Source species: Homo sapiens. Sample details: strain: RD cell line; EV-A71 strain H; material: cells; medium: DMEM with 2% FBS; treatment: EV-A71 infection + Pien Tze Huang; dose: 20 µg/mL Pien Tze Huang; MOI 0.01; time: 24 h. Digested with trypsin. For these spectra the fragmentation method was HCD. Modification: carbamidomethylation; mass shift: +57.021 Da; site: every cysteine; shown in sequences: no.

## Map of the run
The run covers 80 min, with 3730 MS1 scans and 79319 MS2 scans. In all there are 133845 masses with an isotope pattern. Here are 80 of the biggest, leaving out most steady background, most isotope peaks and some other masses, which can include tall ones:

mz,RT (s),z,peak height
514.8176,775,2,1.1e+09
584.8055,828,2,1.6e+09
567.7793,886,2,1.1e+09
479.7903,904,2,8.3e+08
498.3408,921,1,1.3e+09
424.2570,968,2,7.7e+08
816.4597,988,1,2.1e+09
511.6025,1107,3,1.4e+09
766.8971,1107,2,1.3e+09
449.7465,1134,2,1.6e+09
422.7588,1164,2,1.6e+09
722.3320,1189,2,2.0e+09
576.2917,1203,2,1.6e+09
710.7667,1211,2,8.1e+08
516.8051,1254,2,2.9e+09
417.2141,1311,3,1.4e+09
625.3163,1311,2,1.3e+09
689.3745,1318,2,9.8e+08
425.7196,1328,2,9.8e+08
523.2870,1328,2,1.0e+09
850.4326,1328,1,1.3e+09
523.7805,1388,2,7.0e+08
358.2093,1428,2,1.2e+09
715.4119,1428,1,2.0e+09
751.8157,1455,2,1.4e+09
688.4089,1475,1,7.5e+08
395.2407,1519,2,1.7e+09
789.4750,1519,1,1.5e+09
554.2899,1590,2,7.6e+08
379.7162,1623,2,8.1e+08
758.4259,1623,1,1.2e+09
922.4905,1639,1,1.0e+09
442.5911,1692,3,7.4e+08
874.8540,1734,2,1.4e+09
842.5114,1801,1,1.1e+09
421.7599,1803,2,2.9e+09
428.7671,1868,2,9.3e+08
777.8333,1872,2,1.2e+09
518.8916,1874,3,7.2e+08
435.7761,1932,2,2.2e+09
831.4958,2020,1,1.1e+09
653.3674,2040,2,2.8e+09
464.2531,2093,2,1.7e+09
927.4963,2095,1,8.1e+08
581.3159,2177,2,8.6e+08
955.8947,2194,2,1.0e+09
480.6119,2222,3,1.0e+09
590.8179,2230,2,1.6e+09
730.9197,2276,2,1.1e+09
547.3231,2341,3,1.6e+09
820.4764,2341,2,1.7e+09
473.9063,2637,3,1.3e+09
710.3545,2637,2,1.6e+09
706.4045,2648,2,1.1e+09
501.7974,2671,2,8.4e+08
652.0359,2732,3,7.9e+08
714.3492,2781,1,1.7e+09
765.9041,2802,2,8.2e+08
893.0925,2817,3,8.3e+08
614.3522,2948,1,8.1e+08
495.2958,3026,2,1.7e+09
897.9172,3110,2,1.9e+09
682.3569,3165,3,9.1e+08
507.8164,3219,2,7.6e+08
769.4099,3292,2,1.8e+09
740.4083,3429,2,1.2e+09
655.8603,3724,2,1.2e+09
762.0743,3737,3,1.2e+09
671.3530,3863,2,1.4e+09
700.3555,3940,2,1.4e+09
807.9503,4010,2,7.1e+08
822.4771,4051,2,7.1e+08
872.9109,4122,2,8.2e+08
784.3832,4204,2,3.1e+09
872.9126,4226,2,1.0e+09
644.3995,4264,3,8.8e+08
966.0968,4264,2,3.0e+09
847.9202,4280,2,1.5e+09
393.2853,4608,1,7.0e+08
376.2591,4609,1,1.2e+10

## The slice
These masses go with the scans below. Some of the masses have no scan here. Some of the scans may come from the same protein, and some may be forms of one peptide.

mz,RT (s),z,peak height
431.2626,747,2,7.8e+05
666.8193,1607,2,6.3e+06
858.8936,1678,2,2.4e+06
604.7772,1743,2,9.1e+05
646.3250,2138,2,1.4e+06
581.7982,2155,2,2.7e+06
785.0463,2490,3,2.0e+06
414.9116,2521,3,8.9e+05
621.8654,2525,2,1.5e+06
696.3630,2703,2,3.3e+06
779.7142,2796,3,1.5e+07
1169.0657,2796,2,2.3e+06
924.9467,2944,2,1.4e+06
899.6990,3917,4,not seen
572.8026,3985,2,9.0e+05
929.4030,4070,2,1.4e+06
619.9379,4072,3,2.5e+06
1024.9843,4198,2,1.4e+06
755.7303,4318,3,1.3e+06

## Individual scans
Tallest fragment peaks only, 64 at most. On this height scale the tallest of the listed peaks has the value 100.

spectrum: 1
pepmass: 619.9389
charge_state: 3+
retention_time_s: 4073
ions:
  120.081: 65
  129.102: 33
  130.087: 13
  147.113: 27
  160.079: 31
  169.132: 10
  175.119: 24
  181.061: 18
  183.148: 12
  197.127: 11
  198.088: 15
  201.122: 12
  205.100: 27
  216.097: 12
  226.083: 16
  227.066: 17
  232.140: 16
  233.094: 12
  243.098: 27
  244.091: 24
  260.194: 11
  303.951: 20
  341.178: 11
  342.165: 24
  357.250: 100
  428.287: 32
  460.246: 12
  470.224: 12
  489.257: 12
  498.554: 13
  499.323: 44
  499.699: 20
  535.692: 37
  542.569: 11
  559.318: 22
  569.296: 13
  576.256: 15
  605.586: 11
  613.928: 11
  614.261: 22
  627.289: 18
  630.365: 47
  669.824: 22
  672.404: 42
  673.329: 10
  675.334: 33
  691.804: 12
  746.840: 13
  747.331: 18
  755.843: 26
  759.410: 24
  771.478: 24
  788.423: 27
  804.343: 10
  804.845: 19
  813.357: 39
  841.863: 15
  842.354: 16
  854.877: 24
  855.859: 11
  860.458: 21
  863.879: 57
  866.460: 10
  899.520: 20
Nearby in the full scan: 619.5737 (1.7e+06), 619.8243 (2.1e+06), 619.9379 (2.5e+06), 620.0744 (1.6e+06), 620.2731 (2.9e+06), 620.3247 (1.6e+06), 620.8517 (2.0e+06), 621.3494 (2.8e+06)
ID: MTDQEAIQDLWQWR and a potassium ion in place of a proton (+37.956 Da), position not fixed by the fragments
Estimated probability: 90%
Interpreted peaks:
y1 175.119
a2 205.100
b2 233.094
y3 489.257
y13 3+ 576.256
parent-H2O 3+ 613.928
parent-NH3 3+ 614.261
y4 675.334
y10 2+ 691.804
y11-H2O 2+ 746.840
y11-NH3 2+ 747.331
y11 2+ 755.843
y5 788.423
y12-H2O 2+ 804.343
y12-NH3 2+ 804.845
y12 2+ 813.357
y13-H2O 2+ 854.877
y13 2+ 863.879

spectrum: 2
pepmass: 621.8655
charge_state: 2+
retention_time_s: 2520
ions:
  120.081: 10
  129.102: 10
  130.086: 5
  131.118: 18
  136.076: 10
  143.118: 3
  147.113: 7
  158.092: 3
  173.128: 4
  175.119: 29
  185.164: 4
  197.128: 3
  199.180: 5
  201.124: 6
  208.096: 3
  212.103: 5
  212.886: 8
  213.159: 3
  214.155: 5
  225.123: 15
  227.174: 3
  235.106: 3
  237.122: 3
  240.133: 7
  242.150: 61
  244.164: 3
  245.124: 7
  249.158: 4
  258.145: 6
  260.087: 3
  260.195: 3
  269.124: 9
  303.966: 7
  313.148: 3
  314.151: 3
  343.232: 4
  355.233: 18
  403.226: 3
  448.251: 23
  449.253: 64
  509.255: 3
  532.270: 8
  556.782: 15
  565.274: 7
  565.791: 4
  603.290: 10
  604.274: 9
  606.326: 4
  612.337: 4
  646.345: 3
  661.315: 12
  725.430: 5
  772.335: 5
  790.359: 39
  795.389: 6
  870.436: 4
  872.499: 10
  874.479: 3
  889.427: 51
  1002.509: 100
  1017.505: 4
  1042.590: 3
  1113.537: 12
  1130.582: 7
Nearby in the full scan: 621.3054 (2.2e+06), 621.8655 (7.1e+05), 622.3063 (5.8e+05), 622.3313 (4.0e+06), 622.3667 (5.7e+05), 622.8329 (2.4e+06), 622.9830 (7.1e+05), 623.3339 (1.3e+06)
ID: ISGIFLTNHIK
Estimated probability: 90%
Interpreted peaks:
imm. F 120.081
y1-H2O 129.102
y1-NH3 130.086
y1 147.113
a2 173.128
b2 201.124
b3-H2O 240.133
b3 258.145
y2 260.195
y5 612.337
y6 725.430
y7 872.499
y9 1042.590
Further peaks fit a co-eluting peptide: IQLVEEELDR (2+, m/z 622.33): y1 175.119, b2 242.150, b3 355.233, y4 532.270, y5 661.315, y6 790.359, y7 889.427, y8 1002.509

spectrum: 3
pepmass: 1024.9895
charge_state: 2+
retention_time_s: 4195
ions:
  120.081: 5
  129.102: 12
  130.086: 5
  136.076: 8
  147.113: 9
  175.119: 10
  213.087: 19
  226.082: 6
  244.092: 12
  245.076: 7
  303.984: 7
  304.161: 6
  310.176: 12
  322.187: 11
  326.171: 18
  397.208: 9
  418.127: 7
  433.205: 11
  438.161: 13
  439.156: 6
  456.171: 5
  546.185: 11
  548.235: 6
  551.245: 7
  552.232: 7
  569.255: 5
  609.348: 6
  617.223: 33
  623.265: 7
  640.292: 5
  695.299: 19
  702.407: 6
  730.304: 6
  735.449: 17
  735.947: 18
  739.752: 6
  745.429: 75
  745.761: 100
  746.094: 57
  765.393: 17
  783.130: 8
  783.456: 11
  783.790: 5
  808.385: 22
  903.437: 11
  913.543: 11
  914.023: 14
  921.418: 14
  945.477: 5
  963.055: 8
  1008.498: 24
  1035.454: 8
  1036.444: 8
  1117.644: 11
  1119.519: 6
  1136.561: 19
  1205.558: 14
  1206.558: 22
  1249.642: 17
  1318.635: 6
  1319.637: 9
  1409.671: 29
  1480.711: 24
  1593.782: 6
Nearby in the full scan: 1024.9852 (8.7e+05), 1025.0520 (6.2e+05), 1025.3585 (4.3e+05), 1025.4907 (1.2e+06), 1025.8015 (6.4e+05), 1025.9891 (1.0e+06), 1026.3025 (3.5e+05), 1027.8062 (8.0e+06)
ID: ENPDLACLQSIIFDEER
Estimated probability: 99%
Interpreted peaks:
imm. F 120.081
y1 175.119
b2-H2O 226.082
b2 244.092
y2 304.161
internal PDL 326.171
internal PDLA 397.208
y3 433.205
b4-H2O 438.161
b4 456.171
y4 548.235
b5-H2O 551.245
b5-NH3 552.232
b5 569.255
b6-NH3 623.265
b6 640.292
y5 695.299
y6 808.385
y15 2+ 903.437
y8 1008.498
y9 1136.561
y10 1249.642
y11 1409.671
y12 1480.711
y13 1593.782

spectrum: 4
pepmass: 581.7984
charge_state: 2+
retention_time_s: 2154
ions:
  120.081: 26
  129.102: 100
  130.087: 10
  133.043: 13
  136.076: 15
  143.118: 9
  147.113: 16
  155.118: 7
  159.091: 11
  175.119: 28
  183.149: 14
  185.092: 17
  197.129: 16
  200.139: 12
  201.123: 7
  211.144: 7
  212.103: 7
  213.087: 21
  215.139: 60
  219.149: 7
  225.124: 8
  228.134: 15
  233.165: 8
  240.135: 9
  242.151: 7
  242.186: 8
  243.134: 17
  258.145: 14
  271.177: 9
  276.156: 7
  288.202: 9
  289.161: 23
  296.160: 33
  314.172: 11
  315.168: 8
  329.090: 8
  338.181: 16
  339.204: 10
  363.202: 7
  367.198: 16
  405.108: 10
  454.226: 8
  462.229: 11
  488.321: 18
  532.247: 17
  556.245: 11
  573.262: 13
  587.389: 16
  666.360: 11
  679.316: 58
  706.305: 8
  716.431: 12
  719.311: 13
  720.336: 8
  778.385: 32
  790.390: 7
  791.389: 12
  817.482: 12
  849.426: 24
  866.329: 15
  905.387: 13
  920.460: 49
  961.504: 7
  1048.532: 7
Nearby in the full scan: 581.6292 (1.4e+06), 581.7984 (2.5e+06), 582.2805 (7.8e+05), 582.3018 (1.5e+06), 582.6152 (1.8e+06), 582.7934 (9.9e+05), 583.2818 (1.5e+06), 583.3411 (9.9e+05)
ID: EIAAVFQDNR
Estimated probability: 99%
Interpreted peaks:
imm. F 120.081
y1 175.119
a2 215.139
b2-H2O 225.124
internal AAV 242.151
b2 243.134
y2 289.161
b3-H2O 296.160
b3 314.172
b4-H2O 367.198
y4 532.247
y5 679.316
y6 778.385
y7 849.426
y8 920.460

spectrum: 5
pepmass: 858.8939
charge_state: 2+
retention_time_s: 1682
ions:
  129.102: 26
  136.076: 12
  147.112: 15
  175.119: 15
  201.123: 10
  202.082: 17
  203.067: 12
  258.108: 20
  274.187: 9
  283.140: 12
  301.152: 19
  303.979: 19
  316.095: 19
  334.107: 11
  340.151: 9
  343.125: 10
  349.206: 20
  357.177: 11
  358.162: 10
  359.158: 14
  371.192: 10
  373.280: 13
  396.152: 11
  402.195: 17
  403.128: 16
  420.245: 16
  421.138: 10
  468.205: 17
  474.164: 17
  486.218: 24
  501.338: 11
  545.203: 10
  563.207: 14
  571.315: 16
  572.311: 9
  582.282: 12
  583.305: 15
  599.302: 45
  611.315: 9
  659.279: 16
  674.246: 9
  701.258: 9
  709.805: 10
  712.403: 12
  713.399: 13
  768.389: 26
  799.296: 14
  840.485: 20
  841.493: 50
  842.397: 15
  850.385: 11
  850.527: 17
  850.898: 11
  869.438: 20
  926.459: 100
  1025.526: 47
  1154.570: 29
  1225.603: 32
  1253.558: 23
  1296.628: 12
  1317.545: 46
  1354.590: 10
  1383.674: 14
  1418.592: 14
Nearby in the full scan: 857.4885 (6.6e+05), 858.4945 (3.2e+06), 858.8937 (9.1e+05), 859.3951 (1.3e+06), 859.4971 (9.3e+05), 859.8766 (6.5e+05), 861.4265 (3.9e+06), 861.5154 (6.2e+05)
ID: DSMSAAEVGTGQYATTK
Estimated probability: 99%
Interpreted peaks:
y1-H2O 129.102
imm. Y 136.076
y1 147.112
b2 203.067
b3-H2O 316.095
b3 334.107
y3 349.206
internal AEVG 357.177
internal SAAE 359.158
internal AAEV 371.192
b4-H2O 403.128
y4 420.245
b4 421.138
b5-H2O 474.164
b6-H2O 545.203
b6 563.207
y5 583.305
b7-H2O 674.246
y7 768.389
parent-NH3 2+ 850.385
y8 869.438
y9 926.459
y10 1025.526
y11 1154.570
y12 1225.603
y13 1296.628
y14 1383.674

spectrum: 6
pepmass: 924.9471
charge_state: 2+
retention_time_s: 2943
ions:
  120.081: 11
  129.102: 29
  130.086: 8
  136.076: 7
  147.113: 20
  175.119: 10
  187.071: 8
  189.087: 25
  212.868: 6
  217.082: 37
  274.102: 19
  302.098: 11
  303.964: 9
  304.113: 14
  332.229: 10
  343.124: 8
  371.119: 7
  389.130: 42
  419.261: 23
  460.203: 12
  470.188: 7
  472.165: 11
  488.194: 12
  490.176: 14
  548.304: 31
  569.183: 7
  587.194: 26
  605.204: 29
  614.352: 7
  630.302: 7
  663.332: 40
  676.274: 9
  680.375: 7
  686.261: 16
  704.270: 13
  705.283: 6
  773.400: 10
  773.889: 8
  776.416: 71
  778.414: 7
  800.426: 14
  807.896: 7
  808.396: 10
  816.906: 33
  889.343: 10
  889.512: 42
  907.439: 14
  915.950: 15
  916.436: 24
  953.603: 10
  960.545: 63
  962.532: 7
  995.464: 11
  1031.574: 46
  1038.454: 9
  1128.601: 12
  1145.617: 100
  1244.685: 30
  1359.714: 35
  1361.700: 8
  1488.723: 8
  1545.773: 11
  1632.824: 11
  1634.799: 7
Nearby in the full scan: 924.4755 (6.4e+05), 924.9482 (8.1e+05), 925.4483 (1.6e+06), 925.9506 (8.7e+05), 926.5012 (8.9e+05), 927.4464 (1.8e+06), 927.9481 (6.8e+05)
ID: SESGEDVNAAILDESGKK
Estimated probability: 99%
Interpreted peaks:
y1-H2O 129.102
y1-NH3 130.086
y1 147.113
internal GE 187.071
a2 189.087
b2 217.082
internal ESG 274.102
internal GED 302.098
b3 304.113
y3 332.229
b4-H2O 343.124
internal SGED 389.130
y4 419.261
b5-H2O 472.165
b5 490.176
y5 548.304
b6-H2O 587.194
b6 605.204
y6 663.332
a7 676.274
b7-H2O 686.261
b7 704.270
y15 2+ 773.400
y7 776.416
y16-H2O 2+ 807.896
y16-NH3 2+ 808.396
y16 2+ 816.906
b9 889.343
parent-H2O 2+ 915.950
parent-NH3 2+ 916.436
y9 960.545
y10 1031.574
y11-NH3 1128.601
y11 1145.617
y12 1244.685
y13 1359.714
y15 1545.773
y16 1632.824

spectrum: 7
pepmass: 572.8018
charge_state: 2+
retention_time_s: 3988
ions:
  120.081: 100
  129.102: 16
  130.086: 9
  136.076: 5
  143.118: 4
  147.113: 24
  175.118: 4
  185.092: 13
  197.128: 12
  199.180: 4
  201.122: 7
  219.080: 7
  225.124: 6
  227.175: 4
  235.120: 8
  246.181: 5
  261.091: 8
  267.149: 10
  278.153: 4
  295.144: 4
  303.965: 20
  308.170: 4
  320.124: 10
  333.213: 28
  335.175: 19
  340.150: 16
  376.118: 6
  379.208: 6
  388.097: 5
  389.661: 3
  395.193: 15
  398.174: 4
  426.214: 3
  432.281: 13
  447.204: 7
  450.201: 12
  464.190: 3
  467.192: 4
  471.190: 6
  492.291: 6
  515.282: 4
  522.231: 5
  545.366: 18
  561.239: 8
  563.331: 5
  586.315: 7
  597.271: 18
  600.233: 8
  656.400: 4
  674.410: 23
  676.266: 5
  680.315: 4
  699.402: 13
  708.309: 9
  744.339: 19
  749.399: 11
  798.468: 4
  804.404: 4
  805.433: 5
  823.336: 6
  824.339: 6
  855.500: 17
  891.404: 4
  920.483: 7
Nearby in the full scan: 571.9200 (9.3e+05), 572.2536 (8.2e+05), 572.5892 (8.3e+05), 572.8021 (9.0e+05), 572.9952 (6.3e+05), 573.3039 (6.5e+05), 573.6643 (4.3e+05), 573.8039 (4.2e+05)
ID: (-17.03)-QLDMELVSVK
Estimated probability: 99%
Interpreted peaks:
y1-H2O 129.102
y1-NH3 130.086
y1 147.113
a2 197.128
b2 225.124
y2 246.181
y3 333.213
b3 340.150
internal DME 376.118
y4 432.281
b4 471.190
y5 545.366
b5 600.233
y6-H2O 656.400
y6 674.410
y8 920.483

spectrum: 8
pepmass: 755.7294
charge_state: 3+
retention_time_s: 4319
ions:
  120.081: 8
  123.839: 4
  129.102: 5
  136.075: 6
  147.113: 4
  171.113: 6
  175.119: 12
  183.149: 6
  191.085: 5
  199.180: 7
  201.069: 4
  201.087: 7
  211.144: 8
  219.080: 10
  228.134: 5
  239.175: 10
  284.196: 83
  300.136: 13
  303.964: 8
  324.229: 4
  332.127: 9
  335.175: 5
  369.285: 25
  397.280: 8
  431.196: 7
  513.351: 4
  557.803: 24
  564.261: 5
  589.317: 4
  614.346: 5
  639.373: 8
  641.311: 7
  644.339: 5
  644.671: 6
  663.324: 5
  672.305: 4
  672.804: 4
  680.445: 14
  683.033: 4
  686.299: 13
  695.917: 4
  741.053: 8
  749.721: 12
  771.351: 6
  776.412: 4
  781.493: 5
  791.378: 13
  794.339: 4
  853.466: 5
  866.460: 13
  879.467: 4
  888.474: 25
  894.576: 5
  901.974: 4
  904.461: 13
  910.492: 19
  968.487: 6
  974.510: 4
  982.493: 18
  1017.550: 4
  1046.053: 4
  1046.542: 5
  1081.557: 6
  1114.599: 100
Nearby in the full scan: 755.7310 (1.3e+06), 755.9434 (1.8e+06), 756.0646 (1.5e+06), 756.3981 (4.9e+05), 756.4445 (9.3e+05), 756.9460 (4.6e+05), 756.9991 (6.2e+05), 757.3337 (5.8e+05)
ID: MSVQPTVSLGGFEITPPVVLR and a potassium ion in place of a proton (+37.956 Da), position not fixed by the fragments
Estimated probability: 40%
Interpreted peaks:
imm. F 120.081
y1 175.119
a2 191.085
b2-H2O 201.069
b2 219.080
internal LGG 228.134
b3-H2O 300.136
y6 680.445
y19 3+ 683.033
parent-H2O 3+ 749.721
y7 781.493
y8 894.576
y17-NH3 2+ 901.974
y17 2+ 910.492
y18 2+ 974.510

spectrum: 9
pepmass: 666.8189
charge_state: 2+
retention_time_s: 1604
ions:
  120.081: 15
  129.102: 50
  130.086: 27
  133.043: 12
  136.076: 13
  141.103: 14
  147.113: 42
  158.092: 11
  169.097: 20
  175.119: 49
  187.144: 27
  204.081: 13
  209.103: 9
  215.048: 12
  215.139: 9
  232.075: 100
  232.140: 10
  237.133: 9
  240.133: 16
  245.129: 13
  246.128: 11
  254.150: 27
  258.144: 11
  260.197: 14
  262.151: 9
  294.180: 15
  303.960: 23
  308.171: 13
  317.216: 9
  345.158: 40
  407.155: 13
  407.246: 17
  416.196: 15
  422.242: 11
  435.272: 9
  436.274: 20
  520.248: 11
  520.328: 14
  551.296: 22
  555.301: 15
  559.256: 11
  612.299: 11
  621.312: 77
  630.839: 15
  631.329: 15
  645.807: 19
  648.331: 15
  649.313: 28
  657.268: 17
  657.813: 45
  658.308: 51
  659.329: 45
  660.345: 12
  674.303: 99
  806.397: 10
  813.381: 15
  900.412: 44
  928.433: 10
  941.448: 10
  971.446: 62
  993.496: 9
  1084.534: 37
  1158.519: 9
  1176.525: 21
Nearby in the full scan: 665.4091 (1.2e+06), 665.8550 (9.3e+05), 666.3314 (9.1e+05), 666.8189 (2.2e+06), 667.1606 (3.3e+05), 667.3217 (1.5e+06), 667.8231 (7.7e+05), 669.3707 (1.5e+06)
ID: ACIASRPGQCGR
Estimated probability: 99%
Interpreted peaks:
imm. C(cam) 133.043
y1-NH3 158.092
y1 175.119
a2 204.081
b2 232.075
y2 232.140
b3 345.158
b4 416.196
parent-H2O 2+ 657.813
parent-NH3 2+ 658.308
b6 659.329
y6 674.303
y7-NH3 813.381
y8-NH3 900.412
y9-NH3 971.446
y10-NH3 1084.534
b11 1158.519

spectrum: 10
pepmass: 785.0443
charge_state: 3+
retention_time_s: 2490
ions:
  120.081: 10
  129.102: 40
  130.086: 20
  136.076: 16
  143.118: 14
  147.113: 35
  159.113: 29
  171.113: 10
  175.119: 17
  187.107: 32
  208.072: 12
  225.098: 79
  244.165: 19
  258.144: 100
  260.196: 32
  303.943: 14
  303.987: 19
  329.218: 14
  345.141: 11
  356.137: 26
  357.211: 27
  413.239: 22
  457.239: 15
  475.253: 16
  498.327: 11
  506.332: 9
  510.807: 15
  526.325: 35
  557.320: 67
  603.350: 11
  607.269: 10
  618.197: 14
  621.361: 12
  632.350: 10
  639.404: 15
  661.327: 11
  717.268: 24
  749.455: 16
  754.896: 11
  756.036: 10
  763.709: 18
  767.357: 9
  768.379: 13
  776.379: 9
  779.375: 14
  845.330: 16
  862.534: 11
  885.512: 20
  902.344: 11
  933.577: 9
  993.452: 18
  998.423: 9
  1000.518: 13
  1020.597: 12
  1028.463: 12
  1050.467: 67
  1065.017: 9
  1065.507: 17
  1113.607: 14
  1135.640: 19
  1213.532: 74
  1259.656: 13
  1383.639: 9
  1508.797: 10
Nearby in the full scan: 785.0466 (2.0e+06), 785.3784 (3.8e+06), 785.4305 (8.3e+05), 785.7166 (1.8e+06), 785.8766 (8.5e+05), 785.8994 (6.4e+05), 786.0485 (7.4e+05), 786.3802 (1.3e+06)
ID: SHMM(+15.99)DVQGSTQDSAIKDFVLK
Estimated probability: 95%
Interpreted peaks:
imm. F 120.081
y1-H2O 129.102
y1-NH3 130.086
y1 147.113
b2 225.098
y2 260.196
internal TQD 345.141
b3 356.137
y4 506.332
y9 2+ 510.807
y5-H2O 603.350
b5 618.197
y5 621.361
y11 2+ 632.350
b6 717.268
y6 749.455
y14 2+ 754.896
y20 3+ 756.036
parent-CH4SO 3+ 763.709
parent-NH3 3+ 779.375
b7 845.330
y7 862.534
b8 902.344
y8 933.577
y9 1020.597
y19 2+ 1065.017
y10 1135.640
y14 1508.797
Further peaks fit a co-eluting peptide: SVAVYGGGSMWEQAK (2+, m/z 785.38): b2 187.107, b3 258.144, b4 357.211, y4 475.253, y5 661.327, y10 1050.467, y11 1213.532, y13 1383.639

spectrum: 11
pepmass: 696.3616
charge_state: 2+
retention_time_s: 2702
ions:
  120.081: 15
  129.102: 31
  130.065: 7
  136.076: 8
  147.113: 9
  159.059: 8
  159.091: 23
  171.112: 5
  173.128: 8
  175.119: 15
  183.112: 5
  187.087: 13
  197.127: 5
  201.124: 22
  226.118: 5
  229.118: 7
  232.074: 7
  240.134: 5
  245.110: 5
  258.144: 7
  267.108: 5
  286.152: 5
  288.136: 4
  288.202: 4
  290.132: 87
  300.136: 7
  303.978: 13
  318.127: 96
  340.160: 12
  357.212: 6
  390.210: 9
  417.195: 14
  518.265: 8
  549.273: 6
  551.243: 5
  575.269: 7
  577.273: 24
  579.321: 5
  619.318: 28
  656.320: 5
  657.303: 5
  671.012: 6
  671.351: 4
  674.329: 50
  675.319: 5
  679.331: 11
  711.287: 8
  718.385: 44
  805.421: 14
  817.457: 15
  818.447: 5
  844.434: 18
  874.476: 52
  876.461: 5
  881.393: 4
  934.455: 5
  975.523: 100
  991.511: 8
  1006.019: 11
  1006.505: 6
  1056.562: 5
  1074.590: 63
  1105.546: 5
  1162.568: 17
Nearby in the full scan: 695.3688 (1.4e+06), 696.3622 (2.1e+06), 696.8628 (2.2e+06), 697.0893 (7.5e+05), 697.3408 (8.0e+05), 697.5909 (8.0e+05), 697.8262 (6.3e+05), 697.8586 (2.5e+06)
ID: MWVTGVVTQGASR
Estimated probability: 99%
Interpreted peaks:
imm. W 159.091
internal VT-CO 173.128
y1 175.119
internal VT-H2O 183.112
internal VT 201.124
internal VTG-H2O 240.134
internal VTG 258.144
a2 290.132
b2 318.127
internal VTGV 357.212
y4 390.210
b3 417.195
y5 518.265
b5 575.269
y6 619.318
b6-H2O 656.320
b6 674.329
y7 718.385
y8 817.457
y9 874.476
y10 975.523
y11 1074.590
Further peaks fit a co-eluting peptide: ACGNFGIPCELR (2+, m/z 697.33): b2 232.074, y2 288.202, y4 577.273, y7 844.434, y9 1105.546, y10 1162.568

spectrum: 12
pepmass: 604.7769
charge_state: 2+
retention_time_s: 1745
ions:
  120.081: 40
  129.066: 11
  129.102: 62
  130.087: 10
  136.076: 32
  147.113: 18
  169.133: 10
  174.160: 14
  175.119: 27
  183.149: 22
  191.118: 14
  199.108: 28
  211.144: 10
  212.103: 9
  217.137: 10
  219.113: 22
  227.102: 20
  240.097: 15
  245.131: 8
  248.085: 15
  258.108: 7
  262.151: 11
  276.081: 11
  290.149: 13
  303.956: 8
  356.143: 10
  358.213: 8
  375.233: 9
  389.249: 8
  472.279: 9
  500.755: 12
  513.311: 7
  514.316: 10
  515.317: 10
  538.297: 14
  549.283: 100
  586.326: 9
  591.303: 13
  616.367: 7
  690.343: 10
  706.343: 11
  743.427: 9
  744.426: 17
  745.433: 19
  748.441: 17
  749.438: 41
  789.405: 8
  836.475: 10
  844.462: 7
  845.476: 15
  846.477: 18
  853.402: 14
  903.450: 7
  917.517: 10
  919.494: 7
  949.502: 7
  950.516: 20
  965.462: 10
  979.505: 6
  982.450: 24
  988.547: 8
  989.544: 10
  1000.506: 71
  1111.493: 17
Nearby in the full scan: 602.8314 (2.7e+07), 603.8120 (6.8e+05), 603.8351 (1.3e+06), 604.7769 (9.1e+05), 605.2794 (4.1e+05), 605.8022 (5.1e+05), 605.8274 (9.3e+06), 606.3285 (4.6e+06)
ID: PEEFDSDTLR
Estimated probability: 99%
Interpreted peaks:
imm. F 120.081
y1 175.119
a2 199.108
b2 227.102
b3 356.143
y3 389.249
y5 591.303
y6 706.343
y7 853.402
y8 982.450
y9 1111.493

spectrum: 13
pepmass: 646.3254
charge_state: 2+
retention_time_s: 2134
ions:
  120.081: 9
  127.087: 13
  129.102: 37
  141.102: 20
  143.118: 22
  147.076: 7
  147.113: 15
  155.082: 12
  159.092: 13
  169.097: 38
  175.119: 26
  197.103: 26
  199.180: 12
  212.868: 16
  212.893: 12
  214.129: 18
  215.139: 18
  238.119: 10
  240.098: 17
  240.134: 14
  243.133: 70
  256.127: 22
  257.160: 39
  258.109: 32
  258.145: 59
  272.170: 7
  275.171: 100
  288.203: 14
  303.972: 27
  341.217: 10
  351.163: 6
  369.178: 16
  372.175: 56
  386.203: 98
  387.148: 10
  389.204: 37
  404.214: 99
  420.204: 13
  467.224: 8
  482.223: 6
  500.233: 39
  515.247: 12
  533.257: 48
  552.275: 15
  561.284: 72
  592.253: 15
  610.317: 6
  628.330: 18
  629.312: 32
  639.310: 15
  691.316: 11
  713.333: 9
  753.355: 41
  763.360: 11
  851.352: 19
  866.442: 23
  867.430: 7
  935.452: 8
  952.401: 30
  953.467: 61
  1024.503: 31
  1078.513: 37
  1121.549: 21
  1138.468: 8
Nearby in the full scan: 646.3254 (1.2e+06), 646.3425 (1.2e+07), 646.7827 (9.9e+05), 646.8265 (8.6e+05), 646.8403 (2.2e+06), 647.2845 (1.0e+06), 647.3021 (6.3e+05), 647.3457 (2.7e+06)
ID: GRPAFPFSCPR
Estimated probability: 80%
Interpreted peaks:
imm. F 120.081
y1 175.119
b2-NH3 197.103
b2 214.129
y2 272.170
y8-H2O 2+ 482.223
y6 763.360
y9 1078.513
Further peaks fit a co-eluting peptide: GPWTCVGDMNR (2+, m/z 646.78): b2 155.082, y3 420.204, y5 592.253, y6 691.316, y7 851.352, y8 952.401, y9 1138.468

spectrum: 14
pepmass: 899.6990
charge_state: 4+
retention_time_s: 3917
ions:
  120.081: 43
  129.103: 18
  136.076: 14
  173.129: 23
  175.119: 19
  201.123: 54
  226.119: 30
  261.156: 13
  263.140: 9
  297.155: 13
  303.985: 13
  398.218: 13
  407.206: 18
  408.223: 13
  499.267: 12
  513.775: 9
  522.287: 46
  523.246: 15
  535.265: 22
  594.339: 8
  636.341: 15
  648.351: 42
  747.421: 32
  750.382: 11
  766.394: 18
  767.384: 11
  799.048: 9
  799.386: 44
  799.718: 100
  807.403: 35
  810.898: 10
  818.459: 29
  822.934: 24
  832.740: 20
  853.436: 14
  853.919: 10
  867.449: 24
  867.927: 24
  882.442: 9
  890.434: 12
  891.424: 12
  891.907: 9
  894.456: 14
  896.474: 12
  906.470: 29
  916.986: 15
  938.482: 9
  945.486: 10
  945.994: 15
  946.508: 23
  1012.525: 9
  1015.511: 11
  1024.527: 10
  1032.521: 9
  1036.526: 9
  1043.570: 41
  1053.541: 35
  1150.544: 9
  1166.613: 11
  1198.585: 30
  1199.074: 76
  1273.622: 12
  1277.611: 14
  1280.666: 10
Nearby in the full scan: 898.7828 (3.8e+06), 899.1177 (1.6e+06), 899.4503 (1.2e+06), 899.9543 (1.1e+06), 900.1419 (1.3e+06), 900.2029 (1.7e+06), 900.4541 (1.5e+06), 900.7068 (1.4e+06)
ID: LFHTLTVEASTHPDALVGTGFEDDP(+15.99)Q(-17.03)AVLQTMR
Estimated probability: 40%
Interpreted peaks:
imm. F 120.081
y1 175.119
b2 261.156
b3 398.218
y3 407.206
b4 499.267
y4 535.265
b5-H2O 594.339
y5 648.351
y6 747.421
b14-H2O 2+ 766.394
y22 3+ 799.386
y22 3+ isotope 799.718
b15 2+ 810.898
y7 818.459
b16 2+ 867.449
b17 2+ 916.986
b18 2+ 945.486
b18 2+ isotope 945.994
b20-H2O 2+ 1015.511
b20 2+ 1024.527
b24 2+ 1277.611

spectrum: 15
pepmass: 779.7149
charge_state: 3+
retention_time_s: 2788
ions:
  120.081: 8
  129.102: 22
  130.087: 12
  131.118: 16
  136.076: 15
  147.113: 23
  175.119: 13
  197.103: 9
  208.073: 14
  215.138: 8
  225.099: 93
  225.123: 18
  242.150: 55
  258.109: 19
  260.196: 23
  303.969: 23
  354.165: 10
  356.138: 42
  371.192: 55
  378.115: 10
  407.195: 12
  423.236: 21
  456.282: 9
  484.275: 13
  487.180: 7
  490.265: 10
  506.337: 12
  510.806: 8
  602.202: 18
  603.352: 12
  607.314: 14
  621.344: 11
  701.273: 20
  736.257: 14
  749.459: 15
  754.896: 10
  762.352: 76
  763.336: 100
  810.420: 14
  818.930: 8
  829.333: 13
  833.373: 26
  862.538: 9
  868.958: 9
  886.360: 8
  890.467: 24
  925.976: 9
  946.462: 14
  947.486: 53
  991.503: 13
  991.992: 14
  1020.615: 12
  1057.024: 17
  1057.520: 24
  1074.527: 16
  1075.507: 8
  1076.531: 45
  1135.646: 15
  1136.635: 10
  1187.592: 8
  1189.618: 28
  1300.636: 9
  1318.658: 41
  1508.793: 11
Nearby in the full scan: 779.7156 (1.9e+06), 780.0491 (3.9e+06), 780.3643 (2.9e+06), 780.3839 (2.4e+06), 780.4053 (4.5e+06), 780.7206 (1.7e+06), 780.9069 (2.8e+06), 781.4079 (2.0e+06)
Compared with scan 10, this peptide measures about 15.99 Da lighter. The peaks in common include scan 10's y4, y6, y7, y9, y9 2+, y10, y14 and y14 2+. Moved by the same mass, divided by the ion's charge: that scan's b5 to 602.202, b6 to 701.273, b7 to 829.333, b8 to 886.360, y19 2+ to 1057.024.
ID: SHMMDVQGSTQDSAIKDFVLK
Estimated probability: 99%
Interpreted peaks:
imm. F 120.081
y1-H2O 129.102
y1-NH3 130.087
y1 147.113
a2 197.103
b2 225.099
y2 260.196
b3 356.138
internal MMD 378.115
b4 487.180
internal KDFV 490.265
y4 506.337
y9 2+ 510.806
b5 602.202
y5-H2O 603.352
b6 701.273
y6 749.459
y14 2+ 754.896
y15-NH3 2+ 810.420
y15 2+ 818.930
b7 829.333
y7 862.538
b8 886.360
y17 2+ 925.976
y18 2+ 991.503
y9 1020.615
y19 2+ 1057.024
y19 2+ isotope 1057.520
y10 1135.646
y14 1508.793
Further peaks fit a co-eluting peptide: LQEIEGPSVSIMEK (2+, m/z 780.41): b2 242.150, b3 371.192, y3 407.195, b4 484.275, y5 607.314, y8 890.467, y9 947.486, y10 1076.531, y11 1189.618, y12 1318.658

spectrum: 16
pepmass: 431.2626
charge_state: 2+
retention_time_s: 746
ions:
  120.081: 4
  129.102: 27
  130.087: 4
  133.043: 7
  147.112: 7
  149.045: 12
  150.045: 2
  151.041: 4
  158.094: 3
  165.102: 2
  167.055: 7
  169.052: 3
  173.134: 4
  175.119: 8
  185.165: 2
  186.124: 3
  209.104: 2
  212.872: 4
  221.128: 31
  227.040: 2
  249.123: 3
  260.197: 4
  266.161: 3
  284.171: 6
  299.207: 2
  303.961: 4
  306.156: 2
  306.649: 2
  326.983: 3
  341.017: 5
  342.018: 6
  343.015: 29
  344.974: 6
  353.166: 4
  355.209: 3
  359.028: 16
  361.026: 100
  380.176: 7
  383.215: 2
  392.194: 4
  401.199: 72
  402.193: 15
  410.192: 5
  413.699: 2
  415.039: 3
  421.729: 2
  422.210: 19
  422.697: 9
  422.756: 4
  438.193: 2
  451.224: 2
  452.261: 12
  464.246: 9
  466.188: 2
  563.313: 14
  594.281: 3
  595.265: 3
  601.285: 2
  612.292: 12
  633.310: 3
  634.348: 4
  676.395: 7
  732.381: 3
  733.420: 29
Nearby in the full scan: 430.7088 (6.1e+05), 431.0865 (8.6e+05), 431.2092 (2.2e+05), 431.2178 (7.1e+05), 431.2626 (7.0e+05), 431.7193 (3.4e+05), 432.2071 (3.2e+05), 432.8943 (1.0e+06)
ID: KGIVTTSR
Estimated probability: 90%
Interpreted peaks:
y1-NH3 158.094
y1 175.119
b2 186.124
b3 299.207
y4 464.246
y5 563.313
y6 676.395
y7 733.420

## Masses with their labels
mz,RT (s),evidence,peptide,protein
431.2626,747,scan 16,KGIVTTSR,PTGFRN
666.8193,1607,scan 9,ACIASRPGQCGR,RPS8
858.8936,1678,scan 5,DSMSAAEVGTGQYATTK,a variant or close relative of EPB41L3
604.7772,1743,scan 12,PEEFDSDTLR,PDIA4
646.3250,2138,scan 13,GRPAFPFSCPR (uncertain),"FZD7, if the peptide is right"
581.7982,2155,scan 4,EIAAVFQDNR,MRPL10
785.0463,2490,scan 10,SHMM(+15.99)DVQGSTQDSAIKDFVLK,PDIA4
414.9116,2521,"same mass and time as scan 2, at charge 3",ISGIFLTNHIK,QSOX2
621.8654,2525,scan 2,ISGIFLTNHIK,QSOX2
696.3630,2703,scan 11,MWVTGVVTQGASR,MFGE8
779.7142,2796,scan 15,SHMMDVQGSTQDSAIKDFVLK,PDIA4
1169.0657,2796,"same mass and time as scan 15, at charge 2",SHMMDVQGSTQDSAIKDFVLK,PDIA4
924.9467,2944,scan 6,SESGEDVNAAILDESGKK,PDIA4
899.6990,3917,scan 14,LFHTLTVEASTHPDALVGTGFEDDP(+15.99)Q(-17.03)AVLQTMR (only a guess),"QSOX2, if the peptide is right"
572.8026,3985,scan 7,(-17.03)-QLDMELVSVK,RCOR1
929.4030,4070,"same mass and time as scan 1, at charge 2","MTDQEAIQDLWQWR, carrying a potassium ion in place of a proton (+37.956 Da) at an undetermined site",NPM1
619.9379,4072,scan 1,MTDQEAIQDLWQWR with a potassium ion in place of a proton (+37.956 Da) (unlocalised),NPM1
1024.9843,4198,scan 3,ENPDLACLQSIIFDEER,TTC4
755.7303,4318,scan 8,"MSVQPTVSLGGFEITPPVVLR and a potassium ion in place of a proton (+37.956 Da), position not fixed by the fragments (only a guess)","NPM1, if the peptide is right"

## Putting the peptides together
- Scans 6, 10, 12 and 15: 3 peptides of Protein disulfide-isomerase A4 (PDIA4, P13667). These scans cover residues 371-391, 468-485 and 490-499 of its 645 residues.